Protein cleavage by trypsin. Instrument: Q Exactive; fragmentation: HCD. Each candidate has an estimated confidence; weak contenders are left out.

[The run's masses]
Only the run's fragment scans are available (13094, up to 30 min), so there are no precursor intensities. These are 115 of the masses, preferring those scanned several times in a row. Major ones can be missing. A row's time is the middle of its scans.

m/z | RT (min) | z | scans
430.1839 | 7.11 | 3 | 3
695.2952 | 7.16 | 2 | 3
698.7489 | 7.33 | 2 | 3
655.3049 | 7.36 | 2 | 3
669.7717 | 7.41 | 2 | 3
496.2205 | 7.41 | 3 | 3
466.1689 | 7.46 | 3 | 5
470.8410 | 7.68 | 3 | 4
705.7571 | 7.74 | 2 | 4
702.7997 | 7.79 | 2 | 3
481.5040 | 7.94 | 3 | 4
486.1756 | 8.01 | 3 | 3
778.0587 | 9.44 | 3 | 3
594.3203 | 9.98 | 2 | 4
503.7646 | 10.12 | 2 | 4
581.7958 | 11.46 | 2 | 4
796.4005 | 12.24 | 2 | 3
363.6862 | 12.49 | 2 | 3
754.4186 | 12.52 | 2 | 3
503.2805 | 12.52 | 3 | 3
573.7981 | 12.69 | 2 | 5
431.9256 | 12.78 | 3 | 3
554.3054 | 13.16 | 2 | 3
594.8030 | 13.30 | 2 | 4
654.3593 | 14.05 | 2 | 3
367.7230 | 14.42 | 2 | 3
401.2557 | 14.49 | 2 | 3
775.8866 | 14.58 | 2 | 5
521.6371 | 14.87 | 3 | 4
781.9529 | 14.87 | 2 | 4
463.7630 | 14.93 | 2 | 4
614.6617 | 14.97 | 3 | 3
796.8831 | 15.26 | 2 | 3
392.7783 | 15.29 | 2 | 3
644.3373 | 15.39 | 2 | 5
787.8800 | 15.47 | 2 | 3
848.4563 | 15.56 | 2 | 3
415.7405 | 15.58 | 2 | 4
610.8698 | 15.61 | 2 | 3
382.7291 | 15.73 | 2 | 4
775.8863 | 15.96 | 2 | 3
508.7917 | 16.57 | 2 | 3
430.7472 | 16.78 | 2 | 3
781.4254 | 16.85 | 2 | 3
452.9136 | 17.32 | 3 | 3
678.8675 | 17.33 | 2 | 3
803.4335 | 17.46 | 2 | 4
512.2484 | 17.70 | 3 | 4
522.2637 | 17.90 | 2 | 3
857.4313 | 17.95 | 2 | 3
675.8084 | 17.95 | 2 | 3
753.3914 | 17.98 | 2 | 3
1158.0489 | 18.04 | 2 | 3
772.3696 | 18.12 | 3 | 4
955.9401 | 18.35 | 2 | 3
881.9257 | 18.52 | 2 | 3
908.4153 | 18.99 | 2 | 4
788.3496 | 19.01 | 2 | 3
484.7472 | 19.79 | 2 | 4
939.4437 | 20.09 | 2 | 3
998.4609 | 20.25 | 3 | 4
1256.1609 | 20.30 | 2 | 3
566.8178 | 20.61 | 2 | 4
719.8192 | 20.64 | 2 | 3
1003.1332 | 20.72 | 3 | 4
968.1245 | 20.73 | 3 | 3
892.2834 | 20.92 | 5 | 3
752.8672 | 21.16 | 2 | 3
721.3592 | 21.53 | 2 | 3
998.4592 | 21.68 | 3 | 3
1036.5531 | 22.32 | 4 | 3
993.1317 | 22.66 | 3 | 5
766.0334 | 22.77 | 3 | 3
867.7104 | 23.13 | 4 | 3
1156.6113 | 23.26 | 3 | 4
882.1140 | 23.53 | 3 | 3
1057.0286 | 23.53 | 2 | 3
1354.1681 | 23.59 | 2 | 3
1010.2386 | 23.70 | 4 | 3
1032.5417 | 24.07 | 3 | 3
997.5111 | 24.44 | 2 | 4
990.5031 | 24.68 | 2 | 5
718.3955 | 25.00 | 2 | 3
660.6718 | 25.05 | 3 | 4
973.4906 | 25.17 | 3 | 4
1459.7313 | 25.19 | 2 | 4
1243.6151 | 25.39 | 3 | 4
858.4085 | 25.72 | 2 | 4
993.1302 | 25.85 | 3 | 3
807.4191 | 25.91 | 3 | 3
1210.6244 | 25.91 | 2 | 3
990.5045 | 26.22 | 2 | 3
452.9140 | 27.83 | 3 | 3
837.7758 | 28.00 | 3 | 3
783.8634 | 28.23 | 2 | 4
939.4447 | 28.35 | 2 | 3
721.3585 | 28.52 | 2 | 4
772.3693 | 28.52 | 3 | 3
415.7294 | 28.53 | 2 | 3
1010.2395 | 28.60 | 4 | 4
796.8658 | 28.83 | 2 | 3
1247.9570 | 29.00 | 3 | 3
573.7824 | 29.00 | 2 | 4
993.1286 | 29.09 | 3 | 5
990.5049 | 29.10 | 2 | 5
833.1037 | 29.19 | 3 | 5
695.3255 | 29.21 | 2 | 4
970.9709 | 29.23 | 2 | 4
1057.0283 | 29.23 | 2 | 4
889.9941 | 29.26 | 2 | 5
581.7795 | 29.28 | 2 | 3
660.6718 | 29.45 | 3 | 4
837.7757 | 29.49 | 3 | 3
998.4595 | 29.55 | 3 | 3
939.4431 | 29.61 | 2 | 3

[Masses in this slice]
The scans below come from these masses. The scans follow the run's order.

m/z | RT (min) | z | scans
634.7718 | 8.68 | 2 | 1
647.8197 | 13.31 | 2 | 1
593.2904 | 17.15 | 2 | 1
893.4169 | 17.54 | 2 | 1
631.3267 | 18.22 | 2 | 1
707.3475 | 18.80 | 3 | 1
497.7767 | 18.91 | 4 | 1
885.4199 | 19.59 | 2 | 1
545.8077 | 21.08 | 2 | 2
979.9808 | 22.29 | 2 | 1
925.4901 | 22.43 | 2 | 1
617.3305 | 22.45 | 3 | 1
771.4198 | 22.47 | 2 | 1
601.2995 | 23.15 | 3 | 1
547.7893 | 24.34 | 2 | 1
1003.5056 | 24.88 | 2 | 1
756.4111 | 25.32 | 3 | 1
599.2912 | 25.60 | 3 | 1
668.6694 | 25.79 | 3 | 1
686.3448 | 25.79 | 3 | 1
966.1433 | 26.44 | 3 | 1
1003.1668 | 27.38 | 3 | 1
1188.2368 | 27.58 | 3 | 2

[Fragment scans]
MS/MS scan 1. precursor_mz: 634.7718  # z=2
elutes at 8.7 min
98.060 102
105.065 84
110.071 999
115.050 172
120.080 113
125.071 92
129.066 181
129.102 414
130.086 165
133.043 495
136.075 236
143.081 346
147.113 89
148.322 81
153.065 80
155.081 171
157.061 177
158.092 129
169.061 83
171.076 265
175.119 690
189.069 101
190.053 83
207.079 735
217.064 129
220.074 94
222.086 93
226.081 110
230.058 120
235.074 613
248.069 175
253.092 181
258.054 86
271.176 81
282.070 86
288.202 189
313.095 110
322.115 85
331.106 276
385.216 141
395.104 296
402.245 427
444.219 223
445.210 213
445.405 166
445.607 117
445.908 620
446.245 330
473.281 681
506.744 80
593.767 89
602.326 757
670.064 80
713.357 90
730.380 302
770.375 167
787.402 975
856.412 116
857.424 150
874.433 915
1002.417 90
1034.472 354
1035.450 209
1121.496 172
Interpretation: M(ox)SC(cam)SGQEANLR
Certainty: very strong, 99%
Labelled peaks: immonium C(cam) (133.043) | y(1)-NH3 (158.092) | b(2)-CH4SO (171.076) | y(1) (175.119) | a(2) (207.079) | b(2)-H2O (217.064) | SC(cam)-CO internal (220.074) | SC(cam)-H2O internal (230.058) | b(2) (235.074) | SC(cam) internal (248.069) | y(2)-NH3 (271.176) | y(2) (288.202) | b(3)-CH4SO (331.106) | y(3)-NH3 (385.216) | b(3) (395.104) | y(3) (402.245) | y(4) (473.281) | y(5) (602.326) | y(6)-NH3 (713.357) | y(6) (730.380) | y(7)-NH3 (770.375) | y(7) (787.402) | y(8) (874.433) | y(9) (1034.472) | y(10) (1121.496)

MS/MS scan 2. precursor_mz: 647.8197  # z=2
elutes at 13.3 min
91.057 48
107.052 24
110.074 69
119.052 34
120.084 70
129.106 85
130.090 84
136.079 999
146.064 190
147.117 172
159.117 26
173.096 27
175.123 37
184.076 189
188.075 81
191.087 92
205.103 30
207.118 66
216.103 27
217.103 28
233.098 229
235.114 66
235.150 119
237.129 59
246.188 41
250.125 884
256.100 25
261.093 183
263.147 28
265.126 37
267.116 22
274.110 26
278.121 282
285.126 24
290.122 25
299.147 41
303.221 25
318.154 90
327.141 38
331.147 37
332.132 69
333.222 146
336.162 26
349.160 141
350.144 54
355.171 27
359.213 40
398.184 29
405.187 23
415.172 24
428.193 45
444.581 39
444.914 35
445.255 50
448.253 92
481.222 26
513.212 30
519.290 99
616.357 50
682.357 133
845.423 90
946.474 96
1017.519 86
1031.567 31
Interpretation: no reliable match

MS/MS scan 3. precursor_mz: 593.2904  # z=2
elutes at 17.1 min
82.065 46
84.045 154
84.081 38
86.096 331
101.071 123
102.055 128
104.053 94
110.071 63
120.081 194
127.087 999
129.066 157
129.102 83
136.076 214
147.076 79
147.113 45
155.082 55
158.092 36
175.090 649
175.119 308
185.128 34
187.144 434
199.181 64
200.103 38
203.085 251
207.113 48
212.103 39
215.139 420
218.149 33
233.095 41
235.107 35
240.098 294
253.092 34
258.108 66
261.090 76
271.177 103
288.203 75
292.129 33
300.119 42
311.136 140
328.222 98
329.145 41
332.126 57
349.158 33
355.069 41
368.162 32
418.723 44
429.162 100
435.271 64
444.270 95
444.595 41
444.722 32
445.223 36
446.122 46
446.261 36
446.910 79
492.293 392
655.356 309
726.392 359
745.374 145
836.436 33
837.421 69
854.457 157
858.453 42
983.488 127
Interpretation: AMEQAYGFLR
Certainty: very strong, 99%
Labelled peaks: immonium E-H2O (84.045) | immonium L/I (86.096) | immonium Q (101.071) | immonium E (102.055) | immonium M (104.053) | immonium F (120.081) | immonium Y (136.076) | y(1)-NH3 (158.092) | a(2) (175.090) | y(1) (175.119) | QA internal (200.103) | b(2) (203.085) | AY-CO internal (207.113) | ME-CO internal (233.095) | AY internal (235.107) | EQ-H2O internal (240.098) | EQ internal (258.108) | ME internal (261.090) | y(2)-NH3 (271.177) | y(2) (288.203) | AYG internal (292.129) | EQA-H2O internal (311.136) | EQA internal (329.145) | b(3) (332.126) | YGF internal (368.162) | y(3) (435.271) | y(4) (492.293) | y(5) (655.356) | y(6) (726.392) | y(7)-NH3 (837.421) | y(7) (854.457) | y(8) (983.488)

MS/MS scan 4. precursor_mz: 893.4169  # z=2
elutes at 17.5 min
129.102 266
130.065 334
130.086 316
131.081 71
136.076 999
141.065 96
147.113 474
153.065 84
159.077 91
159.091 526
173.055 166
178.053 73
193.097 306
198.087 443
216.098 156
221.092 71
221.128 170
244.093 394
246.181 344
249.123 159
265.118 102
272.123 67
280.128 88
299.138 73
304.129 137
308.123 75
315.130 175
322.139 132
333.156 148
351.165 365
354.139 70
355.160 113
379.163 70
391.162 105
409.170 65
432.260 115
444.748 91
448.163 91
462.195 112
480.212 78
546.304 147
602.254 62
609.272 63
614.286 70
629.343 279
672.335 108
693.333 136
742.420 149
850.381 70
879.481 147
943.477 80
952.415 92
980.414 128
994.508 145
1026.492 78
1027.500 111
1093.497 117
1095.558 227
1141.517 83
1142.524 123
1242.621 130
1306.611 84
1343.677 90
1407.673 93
Interpretation: ASGYTFTDHIM(ox)NWVK
Certainty: very strong, 99%
Labelled peaks: y(1)-H2O (129.102) | y(1)-NH3 (130.086) | a(2) (131.081) | immonium Y (136.076) | b(2)-H2O (141.065) | y(1) (147.113) | b(2) (159.077) | immonium W (159.091) | GY-CO internal (193.097) | b(3)-H2O (198.087) | b(3) (216.098) | GY internal (221.092) | TF-CO internal (221.128) | y(2) (246.181) | TF internal (249.123) | YT internal (265.118) | GYT-H2O internal (304.129) | SGY internal (308.123) | GYT internal (322.139) | a(4) (351.165) | TDH internal (354.139) | b(4) (379.163) | SGYT internal (409.170) | y(3) (432.260) | M(ox)NW internal (448.163) | b(5)-H2O (462.195) | b(5) (480.212) | y(4) (546.304) | b(6)-H2O (609.272) | y(5)-CH4SO (629.343) | y(5) (693.333) | y(6)-CH4SO (742.420) | y(7)-CH4SO (879.481) | y(7) (943.477) | a(9) (952.415) | b(9) (980.414) | y(8)-CH4SO (994.508) | b(10) (1093.497) | y(9)-CH4SO (1095.558) | y(9)-NH3 (1142.524) | y(10)-CH4SO (1242.621) | y(10) (1306.611) | y(11)-CH4SO (1343.677) | y(11) (1407.673)

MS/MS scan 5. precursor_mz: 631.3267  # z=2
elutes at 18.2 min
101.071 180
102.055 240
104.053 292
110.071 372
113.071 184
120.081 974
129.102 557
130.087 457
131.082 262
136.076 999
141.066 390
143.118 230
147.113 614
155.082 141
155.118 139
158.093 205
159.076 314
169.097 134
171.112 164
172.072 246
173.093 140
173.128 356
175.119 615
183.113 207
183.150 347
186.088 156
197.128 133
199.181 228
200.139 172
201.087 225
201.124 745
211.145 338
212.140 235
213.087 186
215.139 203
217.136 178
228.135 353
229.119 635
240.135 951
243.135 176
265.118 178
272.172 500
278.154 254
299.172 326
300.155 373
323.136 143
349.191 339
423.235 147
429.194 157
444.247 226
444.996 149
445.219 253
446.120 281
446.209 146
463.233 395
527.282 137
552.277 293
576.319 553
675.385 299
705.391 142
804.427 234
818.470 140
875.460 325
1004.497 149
Interpretation: GTVEAEVLNAMK
Certainty: very strong, 99%
Labelled peaks: immonium E (102.055) | immonium M (104.053) | y(1)-H2O (129.102) | y(1)-NH3 (130.087) | a(2) (131.082) | b(2)-H2O (141.066) | y(1) (147.113) | b(2) (159.076) | b(3)-H2O (240.135) | y(2) (278.154) | LNA internal (299.172) | VEA internal (300.155) | y(3) (349.191) | VEAE internal (429.194) | y(4)-H2O (445.219) | y(4)-NH3 (446.209) | y(4) (463.233) | y(5) (576.319) | y(6) (675.385) | y(7) (804.427) | y(8) (875.460) | y(9) (1004.497)

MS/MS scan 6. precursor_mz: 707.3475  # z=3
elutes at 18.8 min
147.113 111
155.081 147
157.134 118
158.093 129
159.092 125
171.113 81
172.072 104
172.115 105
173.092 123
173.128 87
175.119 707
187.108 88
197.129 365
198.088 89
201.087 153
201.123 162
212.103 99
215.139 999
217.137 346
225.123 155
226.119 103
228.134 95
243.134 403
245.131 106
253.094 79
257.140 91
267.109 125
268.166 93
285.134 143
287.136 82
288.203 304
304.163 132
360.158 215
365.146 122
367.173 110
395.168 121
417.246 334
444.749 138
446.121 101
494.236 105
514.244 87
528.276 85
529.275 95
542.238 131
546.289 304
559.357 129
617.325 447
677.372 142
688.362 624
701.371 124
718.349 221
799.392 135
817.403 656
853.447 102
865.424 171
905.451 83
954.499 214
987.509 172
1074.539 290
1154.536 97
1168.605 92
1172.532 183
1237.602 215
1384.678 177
Interpretation: ELVGAEHFYSGIEAGE(me)LER
Certainty: weak, 50%
Could also be: something else (weak, 50%)
Labelled peaks: y(1)-NH3 (158.093) | GI internal (171.113) | AE-CO internal (173.092) | y(1) (175.119) | AE internal (201.087) | a(2) (215.139) | b(2)-H2O (225.123) | VGA internal (228.134) | b(2) (243.134) | HF-CO internal (257.140) | EH internal (267.109) | HF internal (285.134) | y(2)-NH3 (287.136) | y(2) (304.163) | GAEH internal (395.168) | y(3) (417.246) | y(5) (617.325) | y(6) (688.362) | b(7)-H2O (718.349) | y(7)-H2O (799.392) | y(7) (817.403) | b(8)-H2O (865.424) | y(9) (987.509) | y(10) (1074.539) | b(11)-H2O (1172.532) | y(11) (1237.602) | y(12) (1384.678)

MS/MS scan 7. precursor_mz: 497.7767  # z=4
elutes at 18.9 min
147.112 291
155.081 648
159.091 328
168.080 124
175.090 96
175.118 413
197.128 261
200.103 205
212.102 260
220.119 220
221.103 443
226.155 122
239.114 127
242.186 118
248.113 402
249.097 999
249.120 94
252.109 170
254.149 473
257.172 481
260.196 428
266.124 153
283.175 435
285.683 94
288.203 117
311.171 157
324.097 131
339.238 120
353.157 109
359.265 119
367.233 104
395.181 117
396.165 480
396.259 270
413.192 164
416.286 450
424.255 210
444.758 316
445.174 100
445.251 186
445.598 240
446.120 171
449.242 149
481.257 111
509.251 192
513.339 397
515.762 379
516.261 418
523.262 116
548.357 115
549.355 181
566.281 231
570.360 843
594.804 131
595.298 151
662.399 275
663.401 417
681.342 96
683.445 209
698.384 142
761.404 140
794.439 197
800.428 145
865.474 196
Interpretation: QHFLGLTHNWAIGPGVLK
Certainty: very strong, 99%
Labelled peaks: y(1) (147.112) | GP internal (155.081) | immonium W (159.091) | GPG internal (212.102) | TH-H2O internal (221.103) | TH internal (239.114) | y(2)-H2O (242.186) | b(2)-H2O (248.113) | b(2)-NH3 (249.097) | HN internal (252.109) | PGV internal (254.149) | y(5)++ (257.172) | y(2) (260.196) | b(2) (266.124) | y(6)++ (285.683) | GPGV internal (311.171) | THN internal (353.157) | y(3) (359.265) | PGVL internal (367.233) | b(3)-H2O (395.181) | b(3)-NH3 (396.165) | b(3) (413.192) | y(4) (416.286) | b(4)-NH3 (509.251) | y(5) (513.339) | b(9)-H2O++ (515.762) | b(9)-NH3++ (516.261) | y(6) (570.360) | y(7) (683.445)

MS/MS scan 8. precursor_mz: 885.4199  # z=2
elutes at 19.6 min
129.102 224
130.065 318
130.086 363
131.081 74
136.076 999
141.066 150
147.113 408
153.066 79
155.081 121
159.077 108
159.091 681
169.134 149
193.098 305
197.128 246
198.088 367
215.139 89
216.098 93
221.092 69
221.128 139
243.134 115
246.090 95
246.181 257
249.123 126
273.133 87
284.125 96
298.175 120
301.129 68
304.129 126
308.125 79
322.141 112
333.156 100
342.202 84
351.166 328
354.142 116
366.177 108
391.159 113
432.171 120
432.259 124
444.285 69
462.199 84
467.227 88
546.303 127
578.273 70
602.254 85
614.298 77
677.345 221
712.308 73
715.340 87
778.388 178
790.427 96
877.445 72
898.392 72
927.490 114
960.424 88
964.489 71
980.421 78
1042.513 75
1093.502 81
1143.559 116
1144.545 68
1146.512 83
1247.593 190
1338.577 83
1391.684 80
Relative to scan 4, the neutral mass is about 15.99 Da lighter. The peaks in common include scan 4's b(2), b(3), b(9), b(10), y(1), y(2), y(3) and y(4). Shifted by that mass: that scan's y(5) to 677.345, y(7) to 927.490, y(11) to 1391.684.
Interpretation: ASGYTFTDHIMNWVK
Certainty: very strong, 99%
Labelled peaks: y(1)-H2O (129.102) | y(1)-NH3 (130.086) | a(2) (131.081) | immonium Y (136.076) | b(2)-H2O (141.066) | y(1) (147.113) | b(2) (159.077) | immonium W (159.091) | GY-CO internal (193.098) | b(3)-H2O (198.088) | b(3) (216.098) | GY internal (221.092) | TF-CO internal (221.128) | MN internal (246.090) | y(2) (246.181) | TF internal (249.123) | NW-CO internal (273.133) | NW internal (301.129) | GYT-H2O internal (304.129) | SGY internal (308.125) | GYT internal (322.141) | TDH internal (354.142) | DHI internal (366.177) | MNW internal (432.171) | y(3) (432.259) | b(5)-H2O (462.199) | TDHI internal (467.227) | y(4) (546.303) | y(5) (677.345) | y(6) (790.427) | y(7) (927.490) | b(9) (980.421) | y(8) (1042.513) | b(10) (1093.502) | y(9) (1143.559) | b(12) (1338.577) | y(11) (1391.684)

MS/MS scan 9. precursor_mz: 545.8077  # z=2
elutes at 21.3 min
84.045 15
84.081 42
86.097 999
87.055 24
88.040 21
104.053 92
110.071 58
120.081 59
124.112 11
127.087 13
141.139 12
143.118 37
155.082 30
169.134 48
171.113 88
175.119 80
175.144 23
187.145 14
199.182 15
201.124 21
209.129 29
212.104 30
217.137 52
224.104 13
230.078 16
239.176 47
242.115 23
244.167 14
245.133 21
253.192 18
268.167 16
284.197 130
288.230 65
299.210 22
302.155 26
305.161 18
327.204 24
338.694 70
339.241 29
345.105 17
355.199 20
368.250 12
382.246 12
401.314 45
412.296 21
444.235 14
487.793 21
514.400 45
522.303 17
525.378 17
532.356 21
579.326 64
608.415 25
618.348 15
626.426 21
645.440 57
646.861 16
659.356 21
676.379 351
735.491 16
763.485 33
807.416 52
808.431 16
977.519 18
Interpretation: IGIMPGSIFR
Certainty: very strong, 99%
Labelled peaks: immonium L/I (86.097) | immonium M (104.053) | immonium F (120.081) | PG-CO internal (127.087) | a(2) (143.118) | PG internal (155.082) | b(2) (171.113) | y(1) (175.119) | SI internal (201.124) | IM-CO internal (217.137) | PGS-H2O internal (224.104) | PGS internal (242.115) | IM internal (245.133) | b(3) (284.197) | GIM internal (302.155) | y(2)-NH3 (305.161) | y(6)++ (338.694) | PGSI internal (355.199) | y(4) (522.303) | y(5) (579.326) | y(6)-NH3 (659.356) | y(6) (676.379) | y(7) (807.416) | y(9) (977.519)

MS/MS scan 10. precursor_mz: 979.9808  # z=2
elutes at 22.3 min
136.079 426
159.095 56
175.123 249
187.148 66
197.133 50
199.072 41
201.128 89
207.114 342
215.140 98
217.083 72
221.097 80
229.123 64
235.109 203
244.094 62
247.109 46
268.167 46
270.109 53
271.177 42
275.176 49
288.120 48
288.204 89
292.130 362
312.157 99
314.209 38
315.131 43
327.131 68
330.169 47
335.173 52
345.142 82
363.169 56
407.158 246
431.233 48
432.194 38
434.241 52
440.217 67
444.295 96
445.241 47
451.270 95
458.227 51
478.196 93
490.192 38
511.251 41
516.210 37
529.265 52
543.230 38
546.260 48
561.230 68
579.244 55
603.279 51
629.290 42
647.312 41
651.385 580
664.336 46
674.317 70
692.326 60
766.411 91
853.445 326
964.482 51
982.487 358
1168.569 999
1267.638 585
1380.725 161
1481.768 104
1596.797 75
Interpretation: AYGADTLVWESDSLYLR
Certainty: very strong, 99%
Labelled peaks: DT-H2O internal (199.072) | a(2) (207.114) | TL internal (215.140) | DT internal (217.083) | b(2) (235.109) | GAD internal (244.094) | ADT-H2O internal (270.109) | y(2)-NH3 (271.177) | ADT internal (288.120) | y(2) (288.204) | b(3) (292.130) | DTL-H2O internal (312.157) | TLV internal (314.209) | DTL internal (330.169) | a(4) (335.173) | GADT internal (345.142) | b(4) (363.169) | YGAD internal (407.158) | y(3)-NH3 (434.241) | y(3) (451.270) | b(5) (478.196) | b(6)-H2O (561.230) | b(6) (579.244) | y(5) (651.385) | a(7) (664.336) | b(7)-H2O (674.317) | b(7) (692.326) | y(6) (766.411) | y(7) (853.445) | y(8)-H2O (964.482) | y(8) (982.487) | y(9) (1168.569) | y(10) (1267.638) | y(11) (1380.725) | y(12) (1481.768) | y(13) (1596.797)

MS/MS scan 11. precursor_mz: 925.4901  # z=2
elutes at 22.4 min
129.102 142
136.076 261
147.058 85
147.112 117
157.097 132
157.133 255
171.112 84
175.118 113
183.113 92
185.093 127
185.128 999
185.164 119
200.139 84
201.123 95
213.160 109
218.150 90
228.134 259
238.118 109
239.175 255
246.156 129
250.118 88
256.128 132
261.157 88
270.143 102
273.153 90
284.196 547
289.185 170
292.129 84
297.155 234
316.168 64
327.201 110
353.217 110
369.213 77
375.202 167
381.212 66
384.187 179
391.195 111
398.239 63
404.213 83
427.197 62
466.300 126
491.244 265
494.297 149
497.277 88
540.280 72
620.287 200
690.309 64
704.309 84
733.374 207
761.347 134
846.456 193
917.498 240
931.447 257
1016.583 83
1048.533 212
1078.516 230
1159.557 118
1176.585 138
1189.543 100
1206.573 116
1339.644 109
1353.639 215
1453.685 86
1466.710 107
Interpretation: IAVLNYQMALLESDAAK
Certainty: very strong, 99%
Labelled peaks: y(1)-H2O (129.102) | immonium Y (136.076) | y(1) (147.112) | a(2) (157.133) | AV internal (171.112) | b(2) (185.128) | VL-CO internal (185.164) | y(2)-H2O (200.139) | y(2)-NH3 (201.123) | VL internal (213.160) | y(2) (218.150) | LN internal (228.134) | b(3) (284.196) | y(3) (289.185) | YQ internal (292.129) | MAL internal (316.168) | VLN internal (327.201) | LNY internal (391.195) | AVLN internal (398.239) | y(4) (404.213) | y(5) (491.244) | b(5)-NH3 (494.297) | y(6) (620.287) | y(7) (733.374) | y(8) (846.456) | y(9) (917.498) | y(10) (1048.533) | y(11)-NH3 (1159.557) | y(11) (1176.585) | y(12) (1339.644) | y(13) (1453.685)

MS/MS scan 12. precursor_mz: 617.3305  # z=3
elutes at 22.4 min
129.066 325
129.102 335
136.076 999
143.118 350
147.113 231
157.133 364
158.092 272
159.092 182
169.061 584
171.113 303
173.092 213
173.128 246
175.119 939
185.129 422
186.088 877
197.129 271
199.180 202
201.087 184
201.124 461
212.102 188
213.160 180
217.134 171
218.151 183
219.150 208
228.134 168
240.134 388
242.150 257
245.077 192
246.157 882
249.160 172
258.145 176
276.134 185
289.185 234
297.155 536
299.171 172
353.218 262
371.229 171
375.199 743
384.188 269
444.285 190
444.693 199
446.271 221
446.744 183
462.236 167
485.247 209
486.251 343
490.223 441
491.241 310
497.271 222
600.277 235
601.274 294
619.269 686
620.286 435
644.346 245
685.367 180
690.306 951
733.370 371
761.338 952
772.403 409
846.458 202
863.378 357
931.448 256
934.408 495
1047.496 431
The same neutral mass as scan 11, in a different charge state and at about the same time. Shared peaks include that scan's b(2), y(1), y(2), y(3), y(5), y(6), y(7) and y(8).
Interpretation: IAVLNYQMALLESDAAK
Certainty: very strong, 99%
Labelled peaks: y(1)-H2O (129.102) | immonium Y (136.076) | y(1) (147.113) | a(2) (157.133) | b(2) (185.129) | y(2)-NH3 (201.124) | y(2) (218.151) | y(3) (289.185) | y(5) (491.241) | y(6) (620.286) | y(7) (733.370) | y(8) (846.458)

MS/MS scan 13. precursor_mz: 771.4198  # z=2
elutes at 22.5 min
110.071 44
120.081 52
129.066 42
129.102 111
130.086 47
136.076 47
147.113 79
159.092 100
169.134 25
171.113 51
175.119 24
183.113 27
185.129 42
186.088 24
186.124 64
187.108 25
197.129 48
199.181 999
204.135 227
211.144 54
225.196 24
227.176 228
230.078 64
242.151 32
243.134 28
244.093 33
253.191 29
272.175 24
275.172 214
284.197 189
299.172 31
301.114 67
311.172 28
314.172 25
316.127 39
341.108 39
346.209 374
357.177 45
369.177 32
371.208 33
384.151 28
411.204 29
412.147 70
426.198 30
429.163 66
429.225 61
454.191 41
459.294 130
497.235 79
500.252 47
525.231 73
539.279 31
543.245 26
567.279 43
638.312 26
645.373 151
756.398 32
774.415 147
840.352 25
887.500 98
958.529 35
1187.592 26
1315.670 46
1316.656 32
Interpretation: LIGADNAIEWIAAGK
Certainty: very strong, 99%
Labelled peaks: GA internal (129.066) | y(1)-H2O (129.102) | y(1)-NH3 (130.086) | y(1) (147.113) | immonium W (159.092) | IG internal (171.113) | AI internal (185.129) | NA internal (186.088) | y(2)-H2O (186.124) | y(2)-NH3 (187.108) | a(2) (199.181) | y(2) (204.135) | b(2) (227.176) | DN internal (230.078) | IGA internal (242.151) | IE internal (243.134) | GAD internal (244.093) | y(3) (275.172) | b(3) (284.197) | NAI internal (299.172) | ADN internal (301.114) | AIE internal (314.172) | EW internal (316.127) | y(4) (346.209) | IGAD internal (357.177) | WIA internal (371.208) | y(5) (459.294) | AIEW internal (500.252) | b(6)-NH3 (567.279) | b(7)-NH3 (638.312) | y(6) (645.373) | y(7)-H2O (756.398) | y(7) (774.415) | y(8) (887.500) | y(9) (958.529) | y(13) (1315.670)

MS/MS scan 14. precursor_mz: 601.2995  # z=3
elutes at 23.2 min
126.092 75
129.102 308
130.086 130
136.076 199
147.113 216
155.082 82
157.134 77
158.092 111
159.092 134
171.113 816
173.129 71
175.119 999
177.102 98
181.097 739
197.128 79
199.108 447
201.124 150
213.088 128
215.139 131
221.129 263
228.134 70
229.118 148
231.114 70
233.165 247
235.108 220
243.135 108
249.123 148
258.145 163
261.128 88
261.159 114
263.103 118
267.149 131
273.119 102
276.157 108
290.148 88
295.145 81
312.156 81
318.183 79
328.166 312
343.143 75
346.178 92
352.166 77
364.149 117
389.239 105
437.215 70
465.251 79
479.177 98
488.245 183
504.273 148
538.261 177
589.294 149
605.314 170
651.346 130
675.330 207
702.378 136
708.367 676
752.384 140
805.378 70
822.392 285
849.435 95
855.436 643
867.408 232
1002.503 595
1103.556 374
Interpretation: KPMNFGFLDFTDLEK
Certainty: very strong, 99%
Labelled peaks: y(1)-H2O (129.102) | y(1)-NH3 (130.086) | y(1) (147.113) | y(2)-H2O (258.145) | y(2) (276.157) | y(3) (389.239) | y(4) (504.273) | y(5) (605.314) | b(6) (675.330) | y(6) (752.384) | b(7)-NH3 (805.378) | b(7) (822.392) | y(7) (867.408)

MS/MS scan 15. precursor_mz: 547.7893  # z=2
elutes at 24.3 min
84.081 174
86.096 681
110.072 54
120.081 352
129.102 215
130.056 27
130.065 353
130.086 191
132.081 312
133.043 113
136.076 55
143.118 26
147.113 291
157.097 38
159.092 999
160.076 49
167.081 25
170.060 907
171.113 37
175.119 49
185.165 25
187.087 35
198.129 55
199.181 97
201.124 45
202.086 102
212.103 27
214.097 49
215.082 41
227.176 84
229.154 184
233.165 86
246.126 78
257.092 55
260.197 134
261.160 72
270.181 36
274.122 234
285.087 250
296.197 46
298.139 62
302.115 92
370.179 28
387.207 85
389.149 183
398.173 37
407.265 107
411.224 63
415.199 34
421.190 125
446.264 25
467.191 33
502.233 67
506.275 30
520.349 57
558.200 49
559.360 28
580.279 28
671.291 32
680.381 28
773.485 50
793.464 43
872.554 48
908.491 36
Interpretation: WDLC(cam)LFIK
Certainty: very strong, 99%
Labelled peaks: immonium K-NH3 (84.081) | immonium L/I (86.096) | immonium F (120.081) | y(1)-H2O (129.102) | y(1)-NH3 (130.086) | immonium C(cam) (133.043) | y(1) (147.113) | immonium W (159.092) | LF-CO internal (233.165) | y(2) (260.197) | LF internal (261.160) | a(2) (274.122) | b(2) (302.115) | a(3) (387.207) | DLC(cam) internal (389.149) | y(3) (407.265) | b(3) (415.199) | C(cam)LF internal (421.190) | DLC(cam)L internal (502.233) | y(4) (520.349) | y(5) (680.381) | y(6) (793.464) | y(7) (908.491)

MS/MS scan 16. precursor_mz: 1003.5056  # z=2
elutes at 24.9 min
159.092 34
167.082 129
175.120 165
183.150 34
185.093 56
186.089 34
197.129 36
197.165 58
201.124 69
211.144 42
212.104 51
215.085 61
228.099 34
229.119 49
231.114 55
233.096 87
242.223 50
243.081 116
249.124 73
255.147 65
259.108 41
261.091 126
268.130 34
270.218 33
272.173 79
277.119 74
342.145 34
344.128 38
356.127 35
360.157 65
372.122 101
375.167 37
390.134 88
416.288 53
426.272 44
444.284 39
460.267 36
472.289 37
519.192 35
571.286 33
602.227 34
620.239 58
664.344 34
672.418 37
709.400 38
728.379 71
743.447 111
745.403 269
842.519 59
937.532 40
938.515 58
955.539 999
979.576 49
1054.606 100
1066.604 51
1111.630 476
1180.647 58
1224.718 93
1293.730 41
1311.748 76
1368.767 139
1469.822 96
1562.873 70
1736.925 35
Interpretation: EMEFTGSIGVPLPSTWVR
Certainty: very strong, 99%
Labelled peaks: immonium W (159.092) | PS-H2O internal (167.082) | y(1) (175.120) | PL-CO internal (183.150) | PS internal (185.093) | VP internal (197.129) | SI internal (201.124) | PL internal (211.144) | FT-H2O internal (231.114) | a(2) (233.096) | b(2)-H2O (243.081) | FT internal (249.124) | EF-H2O internal (259.108) | b(2) (261.091) | EF internal (277.119) | b(3)-H2O (372.122) | STW internal (375.167) | b(3) (390.134) | y(3) (460.267) | b(4)-H2O (519.192) | PSTWV internal (571.286) | b(5)-H2O (620.239) | y(6)-NH3 (728.379) | y(6) (745.403) | y(8)-H2O (937.532) | y(8)-NH3 (938.515) | y(8) (955.539) | y(9) (1054.606) | y(10) (1111.630) | y(11) (1224.718) | y(12)-H2O (1293.730) | y(12) (1311.748) | y(13) (1368.767) | y(14) (1469.822)

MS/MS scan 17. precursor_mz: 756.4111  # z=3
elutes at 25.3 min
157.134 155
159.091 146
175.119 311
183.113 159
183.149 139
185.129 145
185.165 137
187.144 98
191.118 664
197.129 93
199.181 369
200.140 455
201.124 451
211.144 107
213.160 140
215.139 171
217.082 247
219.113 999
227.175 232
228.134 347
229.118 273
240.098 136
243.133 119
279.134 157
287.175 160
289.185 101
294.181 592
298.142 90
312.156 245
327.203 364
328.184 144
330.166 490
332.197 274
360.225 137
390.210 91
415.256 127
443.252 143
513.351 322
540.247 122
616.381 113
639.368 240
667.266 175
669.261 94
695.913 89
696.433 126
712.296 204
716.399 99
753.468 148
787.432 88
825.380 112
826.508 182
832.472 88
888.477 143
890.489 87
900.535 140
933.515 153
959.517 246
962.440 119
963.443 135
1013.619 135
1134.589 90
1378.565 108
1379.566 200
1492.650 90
Interpretation: NLVLDVLEQQGVATAEQVAAAK
Certainty: strong, 90%
Labelled peaks: a(2) (200.140) | y(2)-NH3 (201.124) | b(2) (228.134) | y(3) (289.185) | y(6)++ (294.181) | b(3) (327.203) | y(4) (360.225) | y(7) (716.399) | y(8) (787.432) | y(9) (888.477) | y(10) (959.517)

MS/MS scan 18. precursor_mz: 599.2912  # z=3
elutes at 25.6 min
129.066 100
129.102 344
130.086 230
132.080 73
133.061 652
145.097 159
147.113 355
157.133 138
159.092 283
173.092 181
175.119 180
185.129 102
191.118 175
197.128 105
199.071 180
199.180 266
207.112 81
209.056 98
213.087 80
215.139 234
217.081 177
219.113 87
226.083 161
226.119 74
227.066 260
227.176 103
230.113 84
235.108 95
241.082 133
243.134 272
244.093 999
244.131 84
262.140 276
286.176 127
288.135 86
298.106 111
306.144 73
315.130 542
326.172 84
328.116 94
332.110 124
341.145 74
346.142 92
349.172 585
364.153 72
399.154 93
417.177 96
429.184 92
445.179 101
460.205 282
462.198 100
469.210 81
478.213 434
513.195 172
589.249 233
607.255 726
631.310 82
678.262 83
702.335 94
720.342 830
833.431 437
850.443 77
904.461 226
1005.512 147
Interpretation: DQAFSELTALIEESDK
Certainty: very strong, 99%
Labelled peaks: y(1)-H2O (129.102) | y(1)-NH3 (130.086) | TA-CO internal (145.097) | y(1) (147.113) | AL-CO internal (157.133) | TA internal (173.092) | AL internal (185.129) | AF-CO internal (191.118) | LT-H2O internal (197.128) | SE-H2O internal (199.071) | LI-CO internal (199.180) | FS-CO internal (207.112) | LT internal (215.139) | SE internal (217.081) | AF internal (219.113) | b(2)-H2O (226.083) | b(2)-NH3 (227.066) | LI internal (227.176) | FS internal (235.108) | EL internal (243.134) | b(2) (244.093) | y(2)-H2O (244.131) | y(2) (262.140) | LTA internal (286.176) | AFS-H2O internal (288.135) | b(3)-NH3 (298.106) | AFS internal (306.144) | b(3) (315.130) | ESD internal (332.110) | FSE-H2O internal (346.142) | y(3) (349.172) | FSE internal (364.153) | y(4)-H2O (460.205) | b(4) (462.198) | y(4) (478.213) | y(5)-H2O (589.249) | y(5) (607.255) | y(6)-H2O (702.335) | y(6) (720.342) | y(7) (833.431) | y(8) (904.461) | y(9) (1005.512)

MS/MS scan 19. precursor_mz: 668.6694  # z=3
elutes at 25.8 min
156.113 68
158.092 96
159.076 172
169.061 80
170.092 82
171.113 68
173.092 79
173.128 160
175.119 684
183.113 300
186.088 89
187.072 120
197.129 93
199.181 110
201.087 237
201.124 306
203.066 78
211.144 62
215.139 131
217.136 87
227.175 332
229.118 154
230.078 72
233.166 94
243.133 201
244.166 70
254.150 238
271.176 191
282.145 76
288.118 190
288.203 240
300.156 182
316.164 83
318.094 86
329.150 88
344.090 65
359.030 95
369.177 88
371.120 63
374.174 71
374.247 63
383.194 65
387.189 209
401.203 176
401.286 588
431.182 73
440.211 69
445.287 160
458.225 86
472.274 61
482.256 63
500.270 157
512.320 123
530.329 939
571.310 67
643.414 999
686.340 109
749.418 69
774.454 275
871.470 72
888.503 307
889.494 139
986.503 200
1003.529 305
Interpretation: LSAEVADSDLDNMLEILR
Certainty: very strong, 99%
Labelled peaks: y(1)-NH3 (158.092) | SA internal (159.076) | VA internal (171.113) | AE-CO internal (173.092) | a(2) (173.128) | y(1) (175.119) | b(2)-H2O (183.113) | AD internal (187.072) | IL-CO internal (199.181) | AE internal (201.087) | b(2) (201.124) | DS internal (203.066) | LE-CO internal (215.139) | IL internal (227.175) | EV internal (229.118) | DN internal (230.078) | LE internal (243.133) | a(3) (244.166) | b(3)-H2O (254.150) | y(2)-NH3 (271.176) | AEV-H2O internal (282.145) | SAE internal (288.118) | y(2) (288.203) | AEV internal (300.156) | DSD internal (318.094) | MLE internal (374.174) | b(4)-H2O (383.194) | SAEV internal (387.189) | b(4) (401.203) | y(3) (401.286) | a(5) (472.274) | b(5)-H2O (482.256) | b(5) (500.270) | y(4)-H2O (512.320) | y(4) (530.329) | b(6) (571.310) | y(5) (643.414) | b(7) (686.340) | y(6) (774.454) | y(7)-NH3 (871.470) | y(7) (888.503) | y(8)-NH3 (986.503) | y(8) (1003.529)

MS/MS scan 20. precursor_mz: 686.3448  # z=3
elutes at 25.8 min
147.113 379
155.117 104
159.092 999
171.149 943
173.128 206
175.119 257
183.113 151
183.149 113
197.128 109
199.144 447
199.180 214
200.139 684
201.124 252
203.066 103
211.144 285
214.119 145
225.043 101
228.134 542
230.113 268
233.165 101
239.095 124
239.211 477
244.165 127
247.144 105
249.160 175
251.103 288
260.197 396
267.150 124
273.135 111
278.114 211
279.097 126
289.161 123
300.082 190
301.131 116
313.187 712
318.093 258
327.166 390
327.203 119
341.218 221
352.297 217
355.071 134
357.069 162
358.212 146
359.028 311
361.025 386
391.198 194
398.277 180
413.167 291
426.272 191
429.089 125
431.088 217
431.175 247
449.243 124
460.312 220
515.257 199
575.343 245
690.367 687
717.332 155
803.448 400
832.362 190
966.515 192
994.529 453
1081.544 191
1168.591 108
Interpretation: not identified

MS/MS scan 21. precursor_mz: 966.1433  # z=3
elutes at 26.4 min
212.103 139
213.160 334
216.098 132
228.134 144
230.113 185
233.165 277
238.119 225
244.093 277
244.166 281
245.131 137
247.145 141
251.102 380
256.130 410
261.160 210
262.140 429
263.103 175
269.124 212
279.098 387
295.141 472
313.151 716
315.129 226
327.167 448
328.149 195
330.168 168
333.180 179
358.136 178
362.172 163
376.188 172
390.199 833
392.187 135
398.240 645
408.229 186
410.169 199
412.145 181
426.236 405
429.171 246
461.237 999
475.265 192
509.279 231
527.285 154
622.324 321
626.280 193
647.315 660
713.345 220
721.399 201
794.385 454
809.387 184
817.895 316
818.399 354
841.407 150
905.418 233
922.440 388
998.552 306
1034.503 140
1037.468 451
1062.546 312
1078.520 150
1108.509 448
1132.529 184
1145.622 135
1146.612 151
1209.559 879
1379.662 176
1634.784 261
Interpretation: VLFDFVNNEAIPGTGITADQFWAGADK
Certainty: very strong, 99%
Labelled peaks: b(2) (213.160) | GTG internal (216.098) | LF-CO internal (233.165) | PGT-H2O internal (238.119) | NE internal (244.093) | FV internal (247.145) | PGT internal (256.130) | LF internal (261.160) | y(2) (262.140) | FD internal (263.103) | PGTG internal (313.151) | NEA internal (315.129) | y(3) (333.180) | NNE internal (358.136) | DFV internal (362.172) | LFD internal (376.188) | y(4) (390.199) | FDF internal (410.169) | PGTGI internal (426.236) | NNEA internal (429.171) | y(5) (461.237) | PGTGIT internal (527.285) | b(5) (622.324) | y(6) (647.315) | b(6) (721.399) | y(7) (794.385) | y(16)-NH3++ (809.387) | y(16)++ (817.895) | y(16)++ 13C (818.399) | y(8)-NH3 (905.418) | y(8) (922.440) | y(9) (1037.468) | b(9) (1078.520) | y(10) (1108.509) | b(10)-NH3 (1132.529) | y(11) (1209.559) | y(13) (1379.662) | y(16) (1634.784)

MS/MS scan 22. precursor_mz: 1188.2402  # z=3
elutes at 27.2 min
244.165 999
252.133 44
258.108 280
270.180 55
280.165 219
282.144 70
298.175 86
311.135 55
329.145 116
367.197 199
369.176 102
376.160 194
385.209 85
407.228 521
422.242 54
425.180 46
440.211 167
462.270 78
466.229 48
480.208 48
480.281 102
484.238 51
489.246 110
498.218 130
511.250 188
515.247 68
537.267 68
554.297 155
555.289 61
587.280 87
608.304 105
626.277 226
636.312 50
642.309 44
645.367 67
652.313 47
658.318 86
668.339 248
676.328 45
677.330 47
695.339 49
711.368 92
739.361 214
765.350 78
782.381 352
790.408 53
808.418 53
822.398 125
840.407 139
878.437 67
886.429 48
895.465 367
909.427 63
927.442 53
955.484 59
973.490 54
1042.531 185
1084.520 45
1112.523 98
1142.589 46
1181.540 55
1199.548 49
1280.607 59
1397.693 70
Interpretation: unassigned

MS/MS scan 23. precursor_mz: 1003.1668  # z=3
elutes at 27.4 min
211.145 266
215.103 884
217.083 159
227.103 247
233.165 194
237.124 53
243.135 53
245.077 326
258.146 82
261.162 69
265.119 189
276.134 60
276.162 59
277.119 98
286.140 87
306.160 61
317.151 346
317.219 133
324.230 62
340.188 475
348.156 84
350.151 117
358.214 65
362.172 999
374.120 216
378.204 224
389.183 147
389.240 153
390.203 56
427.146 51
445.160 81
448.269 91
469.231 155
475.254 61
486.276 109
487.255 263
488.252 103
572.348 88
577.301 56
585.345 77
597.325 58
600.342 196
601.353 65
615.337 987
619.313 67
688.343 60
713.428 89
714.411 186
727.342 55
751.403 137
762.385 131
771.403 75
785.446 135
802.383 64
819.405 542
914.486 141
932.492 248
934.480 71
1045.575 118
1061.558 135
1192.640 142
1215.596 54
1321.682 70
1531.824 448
Interpretation: DEEAPIFQVADYGLVADLFEAVPELEK
Certainty: strong, 90%
Labelled peaks: a(2) (217.083) | b(2) (245.077) | y(2)-H2O (258.146) | VAD internal (286.140) | PEL internal (340.188) | FEA internal (348.156) | PIF internal (358.214) | b(3) (374.120) | y(3) (389.240) | LFE internal (390.203) | b(4)-H2O (427.146) | b(4) (445.160) | PELE internal (469.231) | PIFQ internal (486.276) | PIFQV internal (585.345) | y(5)-H2O (597.325) | y(5) (615.337) | y(6) (714.411) | y(7) (785.446) | y(8) (914.486) | y(9) (1061.558)

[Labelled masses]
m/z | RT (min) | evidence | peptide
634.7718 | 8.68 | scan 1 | M(ox)SC(cam)SGQEANLR
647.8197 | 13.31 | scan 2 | unknown
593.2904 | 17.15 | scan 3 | AMEQAYGFLR
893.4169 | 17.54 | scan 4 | ASGYTFTDHIM(ox)NWVK
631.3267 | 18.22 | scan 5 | GTVEAEVLNAMK
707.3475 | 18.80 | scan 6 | ELVGAEHFYSGIEAGE(me)LER (uncertain)
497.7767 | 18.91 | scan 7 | QHFLGLTHNWAIGPGVLK
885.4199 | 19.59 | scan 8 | ASGYTFTDHIMNWVK
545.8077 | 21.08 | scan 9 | IGIMPGSIFR
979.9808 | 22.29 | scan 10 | AYGADTLVWESDSLYLR
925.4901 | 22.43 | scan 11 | IAVLNYQMALLESDAAK
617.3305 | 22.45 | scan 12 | IAVLNYQMALLESDAAK
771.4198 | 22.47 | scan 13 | LIGADNAIEWIAAGK
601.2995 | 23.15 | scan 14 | KPMNFGFLDFTDLEK
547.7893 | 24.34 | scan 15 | WDLC(cam)LFIK
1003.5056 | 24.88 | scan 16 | EMEFTGSIGVPLPSTWVR
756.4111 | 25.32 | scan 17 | NLVLDVLEQQGVATAEQVAAAK
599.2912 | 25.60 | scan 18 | DQAFSELTALIEESDK
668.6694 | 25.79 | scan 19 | LSAEVADSDLDNMLEILR
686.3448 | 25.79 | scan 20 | unknown
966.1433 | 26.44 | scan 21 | VLFDFVNNEAIPGTGITADQFWAGADK
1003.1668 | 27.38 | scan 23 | DEEAPIFQVADYGLVADLFEAVPELEK
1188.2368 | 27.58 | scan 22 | unknown